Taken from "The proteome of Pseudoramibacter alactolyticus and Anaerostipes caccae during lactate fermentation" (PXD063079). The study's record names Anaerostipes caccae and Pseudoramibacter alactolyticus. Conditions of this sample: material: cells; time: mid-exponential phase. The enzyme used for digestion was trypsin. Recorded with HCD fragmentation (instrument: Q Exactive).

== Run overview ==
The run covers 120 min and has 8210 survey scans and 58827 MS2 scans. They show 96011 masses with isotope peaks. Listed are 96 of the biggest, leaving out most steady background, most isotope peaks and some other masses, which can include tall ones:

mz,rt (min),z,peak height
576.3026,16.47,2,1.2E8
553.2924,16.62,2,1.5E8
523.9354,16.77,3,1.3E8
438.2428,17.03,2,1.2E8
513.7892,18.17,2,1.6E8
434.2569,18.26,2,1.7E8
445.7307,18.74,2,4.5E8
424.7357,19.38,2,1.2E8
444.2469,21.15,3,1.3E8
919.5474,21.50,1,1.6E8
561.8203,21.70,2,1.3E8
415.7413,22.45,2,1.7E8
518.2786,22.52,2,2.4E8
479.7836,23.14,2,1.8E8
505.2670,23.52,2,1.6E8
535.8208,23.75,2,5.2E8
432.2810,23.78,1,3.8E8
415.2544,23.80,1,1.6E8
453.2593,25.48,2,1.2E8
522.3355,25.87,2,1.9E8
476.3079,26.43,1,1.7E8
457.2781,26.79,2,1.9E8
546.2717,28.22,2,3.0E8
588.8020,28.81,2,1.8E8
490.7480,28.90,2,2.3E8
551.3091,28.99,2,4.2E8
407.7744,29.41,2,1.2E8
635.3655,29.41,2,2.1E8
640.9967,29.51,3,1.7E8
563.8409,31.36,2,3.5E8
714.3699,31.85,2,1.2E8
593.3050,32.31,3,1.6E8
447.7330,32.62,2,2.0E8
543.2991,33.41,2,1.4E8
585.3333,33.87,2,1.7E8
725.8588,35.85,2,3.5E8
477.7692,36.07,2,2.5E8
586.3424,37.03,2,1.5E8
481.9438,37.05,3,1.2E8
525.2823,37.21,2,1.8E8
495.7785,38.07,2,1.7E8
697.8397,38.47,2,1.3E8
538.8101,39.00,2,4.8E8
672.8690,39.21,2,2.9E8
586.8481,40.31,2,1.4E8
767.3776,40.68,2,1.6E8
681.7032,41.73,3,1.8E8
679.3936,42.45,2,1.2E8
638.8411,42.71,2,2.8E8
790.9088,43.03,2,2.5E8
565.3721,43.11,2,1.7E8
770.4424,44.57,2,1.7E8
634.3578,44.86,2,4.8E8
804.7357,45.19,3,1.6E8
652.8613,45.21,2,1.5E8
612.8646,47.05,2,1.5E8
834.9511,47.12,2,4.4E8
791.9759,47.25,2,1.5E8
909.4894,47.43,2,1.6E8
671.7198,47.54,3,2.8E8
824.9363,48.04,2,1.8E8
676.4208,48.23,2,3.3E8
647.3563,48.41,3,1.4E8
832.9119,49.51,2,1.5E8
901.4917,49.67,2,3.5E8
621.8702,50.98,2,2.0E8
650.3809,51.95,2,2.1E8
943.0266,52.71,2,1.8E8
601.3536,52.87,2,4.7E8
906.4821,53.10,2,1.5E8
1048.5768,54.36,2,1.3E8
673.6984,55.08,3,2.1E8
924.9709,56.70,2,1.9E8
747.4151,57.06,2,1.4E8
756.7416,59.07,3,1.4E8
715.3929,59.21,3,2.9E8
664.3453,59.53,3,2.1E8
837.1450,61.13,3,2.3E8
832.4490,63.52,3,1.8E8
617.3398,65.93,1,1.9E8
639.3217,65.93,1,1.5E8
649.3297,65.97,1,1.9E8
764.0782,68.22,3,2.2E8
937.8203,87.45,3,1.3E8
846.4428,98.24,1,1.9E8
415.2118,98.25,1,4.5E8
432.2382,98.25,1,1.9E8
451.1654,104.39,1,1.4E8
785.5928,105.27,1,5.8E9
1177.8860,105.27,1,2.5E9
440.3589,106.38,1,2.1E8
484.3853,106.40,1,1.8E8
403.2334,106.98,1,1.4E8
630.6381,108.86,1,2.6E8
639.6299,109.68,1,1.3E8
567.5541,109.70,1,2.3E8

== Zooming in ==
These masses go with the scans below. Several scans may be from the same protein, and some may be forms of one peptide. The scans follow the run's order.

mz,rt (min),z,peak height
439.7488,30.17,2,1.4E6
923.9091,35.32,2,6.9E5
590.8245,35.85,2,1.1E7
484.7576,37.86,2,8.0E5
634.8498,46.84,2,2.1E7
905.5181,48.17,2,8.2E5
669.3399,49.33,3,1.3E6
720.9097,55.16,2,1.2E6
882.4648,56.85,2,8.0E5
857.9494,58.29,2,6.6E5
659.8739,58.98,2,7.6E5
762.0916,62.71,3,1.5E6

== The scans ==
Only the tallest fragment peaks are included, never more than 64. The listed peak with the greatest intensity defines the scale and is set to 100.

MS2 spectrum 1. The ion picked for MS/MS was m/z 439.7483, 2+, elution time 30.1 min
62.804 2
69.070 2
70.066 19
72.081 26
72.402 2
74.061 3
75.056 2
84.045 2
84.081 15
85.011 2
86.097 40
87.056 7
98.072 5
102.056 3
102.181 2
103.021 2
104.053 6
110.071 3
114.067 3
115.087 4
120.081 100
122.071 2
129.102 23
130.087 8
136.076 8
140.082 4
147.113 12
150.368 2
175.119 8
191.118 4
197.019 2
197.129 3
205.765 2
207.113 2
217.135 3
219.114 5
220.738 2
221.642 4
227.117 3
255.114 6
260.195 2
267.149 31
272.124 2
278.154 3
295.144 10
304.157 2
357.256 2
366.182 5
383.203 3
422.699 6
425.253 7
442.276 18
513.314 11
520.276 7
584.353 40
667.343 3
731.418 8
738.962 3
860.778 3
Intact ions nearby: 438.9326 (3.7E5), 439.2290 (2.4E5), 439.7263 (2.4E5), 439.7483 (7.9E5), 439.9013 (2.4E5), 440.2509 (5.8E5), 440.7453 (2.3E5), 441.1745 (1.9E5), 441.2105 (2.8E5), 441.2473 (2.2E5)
Annotation: y1 at 175.119 | y4 at 442.276 | y4++ at 221.642 | y5 at 513.314 | y6 at 584.353 | y7 at 731.418 | b2 at 295.144 | b3 at 366.182 | y4-NH3 at 425.253 | a2 at 267.149 | int FA-CO at 191.118 | int FA at 219.114 | imm(P) at 70.066 | imm(L/I) at 86.097 | imm(F) at 120.081
Possible sequences:
1) FFAAPGIR, confident, 99%
Source protein: Aminotransferase (ANACAC_00126, B0M9G3, Anaerostipes caccae)

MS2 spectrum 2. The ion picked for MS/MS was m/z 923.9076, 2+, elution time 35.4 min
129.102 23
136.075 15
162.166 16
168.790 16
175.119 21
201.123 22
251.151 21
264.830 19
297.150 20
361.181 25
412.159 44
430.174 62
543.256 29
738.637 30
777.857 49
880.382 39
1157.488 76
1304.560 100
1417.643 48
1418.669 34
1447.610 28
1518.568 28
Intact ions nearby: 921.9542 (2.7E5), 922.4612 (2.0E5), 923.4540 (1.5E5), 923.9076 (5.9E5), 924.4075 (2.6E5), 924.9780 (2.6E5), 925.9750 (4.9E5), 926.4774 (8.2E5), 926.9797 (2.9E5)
Annotation: y1 at 175.119 | y3 at 361.181 | y8 at 880.382 | y10 at 1157.488 | y11 at 1304.560 | y12 at 1417.643 | y13++ at 777.857 | b3 at 430.174 | b4 at 543.256 | b3-H2O at 412.159 | int HL at 251.151 | imm(Y) at 136.075
Possible sequences:
1) EYHLFNYYGSPDADR, confident, 99%
Source protein: Pyruvate:ferredoxin oxidoreductase (nifJ, E6MEU9, Pseudoramibacter alactolyticus)

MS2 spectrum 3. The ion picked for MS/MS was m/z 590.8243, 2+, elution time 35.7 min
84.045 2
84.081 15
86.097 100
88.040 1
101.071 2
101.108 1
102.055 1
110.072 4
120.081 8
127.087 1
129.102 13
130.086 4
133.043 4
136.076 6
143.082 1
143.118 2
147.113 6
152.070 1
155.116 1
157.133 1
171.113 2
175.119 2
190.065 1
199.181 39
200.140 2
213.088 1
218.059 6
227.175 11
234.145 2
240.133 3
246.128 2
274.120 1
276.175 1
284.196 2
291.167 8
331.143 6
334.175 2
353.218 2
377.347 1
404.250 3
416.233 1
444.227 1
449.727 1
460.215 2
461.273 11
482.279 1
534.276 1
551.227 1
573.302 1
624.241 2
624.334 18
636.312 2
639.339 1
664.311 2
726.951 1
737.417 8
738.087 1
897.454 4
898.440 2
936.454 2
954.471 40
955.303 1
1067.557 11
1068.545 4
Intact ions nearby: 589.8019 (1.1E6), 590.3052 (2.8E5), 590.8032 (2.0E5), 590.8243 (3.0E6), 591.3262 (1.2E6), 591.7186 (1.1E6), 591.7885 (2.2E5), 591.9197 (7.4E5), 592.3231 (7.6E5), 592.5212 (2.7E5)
Annotation: y1 at 147.113 | y2 at 234.145 | y3 at 291.167 | y4 at 404.250 | y5 at 461.273 | y6 at 624.334 | y7 at 737.417 | y8 at 897.454 | y9 at 954.471 | y10 at 1067.557 | y10++ at 534.276 | b2 at 227.175 | b3 at 284.196 | b4 at 444.227 | y1-H2O at 129.102 | y1-NH3 at 130.086 | y9-H2O at 936.454 | a2 at 199.181 | a4 at 416.233 | int LG-CO at 143.118 | int LG at 171.113 | int GC[Carbamidomethyl]-CO at 190.065 | int GC[Carbamidomethyl] at 218.059 | int C[Carbamidomethyl]I-CO at 246.128 | int C[Carbamidomethyl]I at 274.120 | int LGC[Carbamidomethyl] at 331.143 | int IYG at 334.175 | imm(K-NH3) at 84.081 | imm(L/I) at 86.097 | imm(K) at 101.108 | imm(C(cam)) at 133.043 | imm(Y) at 136.076
Possible sequences:
1) ILGC[Carbamidomethyl]IYGLGSK, confident, 99%
Source protein: Pyruvate:ferredoxin oxidoreductase (nifJ, E6MEU9, Pseudoramibacter alactolyticus)

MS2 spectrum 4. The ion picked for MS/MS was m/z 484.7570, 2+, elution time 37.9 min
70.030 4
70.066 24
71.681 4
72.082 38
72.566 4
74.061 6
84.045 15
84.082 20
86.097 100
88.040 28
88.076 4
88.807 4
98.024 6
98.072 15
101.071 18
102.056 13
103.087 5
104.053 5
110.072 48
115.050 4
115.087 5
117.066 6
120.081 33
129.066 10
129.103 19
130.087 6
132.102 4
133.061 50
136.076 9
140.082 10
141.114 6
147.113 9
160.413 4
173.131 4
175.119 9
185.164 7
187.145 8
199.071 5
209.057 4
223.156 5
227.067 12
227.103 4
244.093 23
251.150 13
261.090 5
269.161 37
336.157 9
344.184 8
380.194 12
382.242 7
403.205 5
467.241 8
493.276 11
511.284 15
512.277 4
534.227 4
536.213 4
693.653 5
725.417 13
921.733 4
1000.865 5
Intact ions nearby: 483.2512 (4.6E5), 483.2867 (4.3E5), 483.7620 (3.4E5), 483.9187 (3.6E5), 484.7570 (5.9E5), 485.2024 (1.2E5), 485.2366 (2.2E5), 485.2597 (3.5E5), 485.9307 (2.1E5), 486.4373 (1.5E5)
Annotation: y1 at 132.102 | y2 at 269.161 | y3 at 382.242 | y4 at 511.284 | y6 at 725.417 | b2 at 244.093 | y2-H2O at 251.150 | y4-H2O at 493.276 | b2-NH3 at 227.067 | a1 at 88.040 | int TIE at 344.184 | int ELH at 380.194 | imm(T) at 74.061 | imm(E-H2O) at 84.045 | imm(L/I) at 86.097 | imm(Q) at 101.071 | imm(E) at 102.056 | imm(H) at 110.072
Possible sequences:
1) DQTIELHL, confident, 98%
Source protein: Cytidine and deoxycytidylate deaminase zinc-binding region (ANACAC_03245, B0MH08, Anaerostipes caccae)

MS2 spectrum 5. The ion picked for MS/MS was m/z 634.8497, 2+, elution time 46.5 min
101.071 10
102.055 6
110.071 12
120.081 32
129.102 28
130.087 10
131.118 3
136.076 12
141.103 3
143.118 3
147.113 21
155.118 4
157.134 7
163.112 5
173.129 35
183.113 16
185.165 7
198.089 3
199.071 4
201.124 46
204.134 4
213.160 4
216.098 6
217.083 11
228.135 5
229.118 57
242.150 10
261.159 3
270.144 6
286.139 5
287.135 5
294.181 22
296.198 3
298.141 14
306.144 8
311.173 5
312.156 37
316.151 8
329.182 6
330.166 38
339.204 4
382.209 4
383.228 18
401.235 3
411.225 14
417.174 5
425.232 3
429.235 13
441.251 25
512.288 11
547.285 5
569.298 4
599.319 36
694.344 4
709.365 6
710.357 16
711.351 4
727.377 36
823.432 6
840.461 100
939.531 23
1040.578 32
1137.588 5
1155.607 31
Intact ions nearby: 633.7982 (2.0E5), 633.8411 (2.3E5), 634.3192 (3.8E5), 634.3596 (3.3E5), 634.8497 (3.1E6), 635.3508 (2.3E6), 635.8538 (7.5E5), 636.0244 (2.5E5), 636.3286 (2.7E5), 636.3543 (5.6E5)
Annotation: no assignments
Possible sequences: unassigned

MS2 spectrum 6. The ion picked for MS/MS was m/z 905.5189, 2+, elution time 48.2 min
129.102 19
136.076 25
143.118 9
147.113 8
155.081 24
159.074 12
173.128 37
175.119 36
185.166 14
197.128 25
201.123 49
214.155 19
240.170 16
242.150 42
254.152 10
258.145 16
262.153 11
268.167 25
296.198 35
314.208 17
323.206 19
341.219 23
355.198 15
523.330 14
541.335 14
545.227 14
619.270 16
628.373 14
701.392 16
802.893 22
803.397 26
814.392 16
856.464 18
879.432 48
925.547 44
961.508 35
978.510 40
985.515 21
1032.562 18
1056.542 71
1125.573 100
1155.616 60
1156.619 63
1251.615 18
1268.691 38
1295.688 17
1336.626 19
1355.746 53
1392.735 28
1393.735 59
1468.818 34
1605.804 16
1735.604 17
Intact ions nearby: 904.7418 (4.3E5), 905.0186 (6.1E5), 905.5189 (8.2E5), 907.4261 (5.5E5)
Annotation: y1 at 175.119 | y2 at 262.153 | y6 at 628.373 | y8 at 856.464 | y9 at 985.515 | y10 at 1056.542 | y11 at 1155.616 | y12 at 1268.691 | y13 at 1355.746 | y14 at 1468.818 | b2 at 242.150 | b3 at 341.219 | b5 at 541.335 | b3-H2O at 323.206 | b5-H2O at 523.330 | a2 at 214.155 | int PGV at 254.152 | int LSI-H2O at 296.198 | int LSI at 314.208 | y11 isotope at 1156.619
Possible sequences:
1) QIVLSIVAENNPGVLSR with an M+1 precursor, confident, 99%
Source protein: Acetolactate synthase small subunit (ilvN, B0MCX6, Anaerostipes caccae)

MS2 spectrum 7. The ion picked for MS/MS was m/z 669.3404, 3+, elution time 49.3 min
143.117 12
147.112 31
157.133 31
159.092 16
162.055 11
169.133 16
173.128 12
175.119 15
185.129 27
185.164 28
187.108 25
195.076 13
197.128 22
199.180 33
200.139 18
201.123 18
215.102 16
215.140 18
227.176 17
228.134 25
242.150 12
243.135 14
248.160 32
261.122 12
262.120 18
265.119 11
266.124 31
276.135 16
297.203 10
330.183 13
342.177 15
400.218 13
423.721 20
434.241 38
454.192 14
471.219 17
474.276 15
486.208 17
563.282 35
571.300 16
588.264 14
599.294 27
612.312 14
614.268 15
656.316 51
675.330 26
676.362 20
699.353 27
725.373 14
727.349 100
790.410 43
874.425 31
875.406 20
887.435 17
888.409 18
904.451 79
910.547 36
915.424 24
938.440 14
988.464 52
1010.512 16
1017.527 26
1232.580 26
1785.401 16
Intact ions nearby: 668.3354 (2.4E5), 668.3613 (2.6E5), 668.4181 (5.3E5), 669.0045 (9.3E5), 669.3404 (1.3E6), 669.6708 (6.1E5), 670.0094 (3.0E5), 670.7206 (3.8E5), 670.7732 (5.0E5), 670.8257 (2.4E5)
Annotation: y1 at 147.112 | y2 at 248.160 | y3 at 434.241 | y4 at 563.282 | y5 at 676.362 | y6 at 790.410 | y7 at 904.451 | y8 at 1017.527 | b3 at 266.124 | b5 at 486.208 | b6 at 599.294 | b7 at 656.316 | b8 at 727.349 | b9 at 874.425 | b10 at 988.464 | y7-NH3 at 887.435 | a6 at 571.300 | a8 at 699.353 | int NI-CO at 200.139 | int LE-CO at 215.140 | int NI at 228.134 | int IGA at 242.150 | int LE at 243.135 | int FN at 262.120 | int GAF at 276.135 | int NIN at 342.177 | int NNLE at 471.219 | imm(W) at 159.092
Possible sequences:
1) AGHYGIGAFNINNLEWTK with an M+1 precursor, confident, 99%
Source protein: Fructose-1,6-bisphosphate aldolase, class II (fba, E6MI11, Pseudoramibacter alactolyticus)

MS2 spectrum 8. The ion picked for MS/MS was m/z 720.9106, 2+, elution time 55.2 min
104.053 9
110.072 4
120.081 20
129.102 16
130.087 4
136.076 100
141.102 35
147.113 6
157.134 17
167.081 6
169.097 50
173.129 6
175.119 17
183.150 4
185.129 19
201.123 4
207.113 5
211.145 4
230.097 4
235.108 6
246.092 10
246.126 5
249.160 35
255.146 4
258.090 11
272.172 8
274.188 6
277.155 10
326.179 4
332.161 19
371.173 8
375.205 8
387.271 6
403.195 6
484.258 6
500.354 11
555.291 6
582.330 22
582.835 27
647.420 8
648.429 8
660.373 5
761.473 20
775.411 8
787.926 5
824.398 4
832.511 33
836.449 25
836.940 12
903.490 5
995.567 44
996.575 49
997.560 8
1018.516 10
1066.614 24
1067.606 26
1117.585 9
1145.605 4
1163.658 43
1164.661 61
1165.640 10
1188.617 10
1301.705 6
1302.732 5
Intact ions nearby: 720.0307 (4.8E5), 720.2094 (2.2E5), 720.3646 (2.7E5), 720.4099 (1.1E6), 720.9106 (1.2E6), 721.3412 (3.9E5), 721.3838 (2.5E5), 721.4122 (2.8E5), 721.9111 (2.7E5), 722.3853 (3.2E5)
Annotation: y1 at 175.119 | y2 at 274.188 | y3 at 387.271 | y4 at 500.354 | y5 at 647.420 | y6 at 761.473 | y7 at 832.511 | y8 at 995.567 | y9 at 1066.614 | y10 at 1163.658 | y10++ at 582.330 | b2 at 277.155 | a2 at 249.160 | int PA-CO at 141.102 | int PA at 169.097 | int AY-CO at 207.113 | int AY at 235.108 | int YPA at 332.161 | int NFL at 375.205 | int PAYA at 403.195 | imm(F) at 120.081 | imm(Y) at 136.076 | y10++ isotope at 582.835 | y5 isotope at 648.429 | y8 isotope at 996.575 | y10 isotope at 1164.661
Possible sequences:
1) IYPAYANFLLVR with an M+1 precursor, confident, 99%
Source protein: Aminotransferase (ANACAC_00126, B0M9G3, Anaerostipes caccae)

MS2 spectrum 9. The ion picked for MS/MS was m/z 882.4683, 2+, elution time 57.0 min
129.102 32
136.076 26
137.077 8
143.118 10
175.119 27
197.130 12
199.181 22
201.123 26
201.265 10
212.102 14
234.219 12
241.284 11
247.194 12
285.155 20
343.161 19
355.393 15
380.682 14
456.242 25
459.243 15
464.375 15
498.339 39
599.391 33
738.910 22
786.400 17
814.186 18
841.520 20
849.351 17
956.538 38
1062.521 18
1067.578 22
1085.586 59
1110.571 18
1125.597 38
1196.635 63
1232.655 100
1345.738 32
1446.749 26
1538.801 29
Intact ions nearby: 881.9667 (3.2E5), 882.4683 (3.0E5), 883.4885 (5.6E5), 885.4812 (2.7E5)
Annotation: y1 at 175.119 | y4 at 498.339 | y5 at 599.391 | y7 at 841.520 | y8 at 956.538 | y9 at 1085.586 | y10 at 1232.655 | y11 at 1345.738 | y9-H2O at 1067.578 | b3-H2O at 212.102
Possible sequences:
1) GTASTLFEDELTPILR with an M+1 precursor, confident, 99%
Source protein: 1-deoxy-D-xylulose-5-phosphate synthase (dxs, B0MDR7, Anaerostipes caccae)

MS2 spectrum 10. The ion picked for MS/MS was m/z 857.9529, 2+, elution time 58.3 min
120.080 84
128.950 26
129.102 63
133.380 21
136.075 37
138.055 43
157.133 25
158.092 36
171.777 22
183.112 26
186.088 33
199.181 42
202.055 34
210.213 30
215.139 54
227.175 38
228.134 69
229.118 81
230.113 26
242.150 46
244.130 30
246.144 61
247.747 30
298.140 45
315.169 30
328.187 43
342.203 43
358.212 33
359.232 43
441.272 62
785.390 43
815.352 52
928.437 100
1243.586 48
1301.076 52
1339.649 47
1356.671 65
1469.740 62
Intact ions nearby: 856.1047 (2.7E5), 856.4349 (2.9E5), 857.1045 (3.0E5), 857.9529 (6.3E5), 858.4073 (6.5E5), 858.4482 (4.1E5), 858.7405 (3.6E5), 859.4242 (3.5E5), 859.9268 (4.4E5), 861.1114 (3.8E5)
Annotation: y2 at 246.144 | y3 at 359.232 | b7 at 815.352 | b8 at 928.437 | b11 at 1243.586 | b12 at 1356.671 | b13 at 1469.740 | y2-H2O at 228.134 | y2-NH3 at 229.118 | y3-NH3 at 342.203 | b12-NH3 at 1339.649
Possible sequences:
1) KEEENNALLDSLLQV, fairly confident, 90%
Source protein: Aminotransferase (ANACAC_00126, B0M9G3, Anaerostipes caccae)

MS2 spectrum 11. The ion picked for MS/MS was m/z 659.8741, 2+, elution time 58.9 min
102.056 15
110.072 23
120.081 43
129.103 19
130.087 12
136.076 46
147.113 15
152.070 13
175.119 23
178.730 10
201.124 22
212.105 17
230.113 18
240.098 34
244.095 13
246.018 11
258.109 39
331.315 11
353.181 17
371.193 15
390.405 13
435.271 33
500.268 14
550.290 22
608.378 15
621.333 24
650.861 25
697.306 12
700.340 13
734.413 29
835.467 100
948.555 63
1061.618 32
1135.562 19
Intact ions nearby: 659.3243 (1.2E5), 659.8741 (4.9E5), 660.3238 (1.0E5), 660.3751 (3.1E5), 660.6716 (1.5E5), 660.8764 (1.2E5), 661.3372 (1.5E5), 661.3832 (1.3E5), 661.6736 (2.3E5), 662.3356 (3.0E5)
Annotation: y1 at 175.119 | y3 at 435.271 | y4 at 550.290 | y5 at 621.333 | y6 at 734.413 | y7 at 835.467 | y8 at 948.555 | y9 at 1061.618 | b2 at 258.109 | b3 at 371.193 | b2-H2O at 240.098 | b3-H2O at 353.181 | a2 at 230.113 | precursor-H2O++ at 650.861 | imm(E) at 102.056 | imm(F) at 120.081
Possible sequences:
1) QEIITIADIFR, confident, 99%
Source protein: Acetolactate synthase small subunit (ilvN, B0MCX6, Anaerostipes caccae)

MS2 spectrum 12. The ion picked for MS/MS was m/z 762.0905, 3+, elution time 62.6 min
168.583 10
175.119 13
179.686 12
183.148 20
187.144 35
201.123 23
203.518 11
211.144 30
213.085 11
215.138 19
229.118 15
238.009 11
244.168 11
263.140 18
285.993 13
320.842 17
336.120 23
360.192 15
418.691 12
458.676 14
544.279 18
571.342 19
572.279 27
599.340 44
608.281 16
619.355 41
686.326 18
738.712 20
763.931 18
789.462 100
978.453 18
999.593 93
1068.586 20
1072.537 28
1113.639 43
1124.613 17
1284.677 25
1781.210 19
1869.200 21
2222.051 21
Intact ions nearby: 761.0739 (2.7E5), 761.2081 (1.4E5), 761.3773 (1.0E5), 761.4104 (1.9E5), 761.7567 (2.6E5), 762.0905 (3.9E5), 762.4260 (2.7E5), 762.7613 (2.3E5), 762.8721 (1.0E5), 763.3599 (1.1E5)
Annotation: y1 at 175.119 | y5 at 619.355 | y7 at 789.462 | y9 at 999.593 | y10 at 1113.639 | b5 at 599.340 | a5 at 571.342 | int PFGGNV at 572.279
Possible sequences:
1) KEDIIPFGGNVNPLGISPLFR with an M+1 precursor, fairly confident, 85%
2) other, doubtful, 15%
Source protein: Aminotransferase (ANACAC_00126, B0M9G3, Anaerostipes caccae)

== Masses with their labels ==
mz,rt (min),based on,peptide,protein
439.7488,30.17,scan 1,FFAAPGIR,Aminotransferase (B0M9G3)
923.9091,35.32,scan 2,EYHLFNYYGSPDADR,nifJ
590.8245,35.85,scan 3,ILGC[Carbamidomethyl]IYGLGSK,nifJ
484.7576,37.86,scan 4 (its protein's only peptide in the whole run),DQTIELHL,Cytidine and deoxycytidylate deaminase zinc-binding region (B0MH08) (rests on one peptide)
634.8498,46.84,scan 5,unknown,-
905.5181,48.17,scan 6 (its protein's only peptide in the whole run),QIVLSIVAENNPGVLSR with an M+1 precursor,ilvN (rests on one peptide)
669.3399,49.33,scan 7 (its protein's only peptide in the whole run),AGHYGIGAFNINNLEWTK with an M+1 precursor,fba (rests on one peptide)
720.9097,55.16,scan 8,IYPAYANFLLVR with an M+1 precursor,Aminotransferase (B0M9G3)
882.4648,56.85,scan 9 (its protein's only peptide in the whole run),GTASTLFEDELTPILR with an M+1 precursor,dxs (rests on one peptide)
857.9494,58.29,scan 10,KEEENNALLDSLLQV,Aminotransferase (B0M9G3)
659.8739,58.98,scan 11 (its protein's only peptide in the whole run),QEIITIADIFR,ilvN (rests on one peptide)
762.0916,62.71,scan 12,KEDIIPFGGNVNPLGISPLFR with an M+1 precursor,Aminotransferase (B0M9G3)

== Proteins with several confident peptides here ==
- Scans 1, 8, 10 and 12: 4 peptides of Aminotransferase (ANACAC_00126, B0M9G3, Anaerostipes caccae). These scans cover residues 24-44, 221-228, 296-307 and 348-362 of its 362 residues.
- Scans 2 and 3: 2 peptides of Pyruvate:ferredoxin oxidoreductase (nifJ, E6MEU9, Pseudoramibacter alactolyticus). These scans cover residues 262-276 and 362-372 of its 1175 residues.
- Scans 6 and 11: 2 peptides of Acetolactate synthase small subunit (ilvN, B0MCX6, Anaerostipes caccae). These scans cover residues 7-23 and 104-114 of its 170 residues.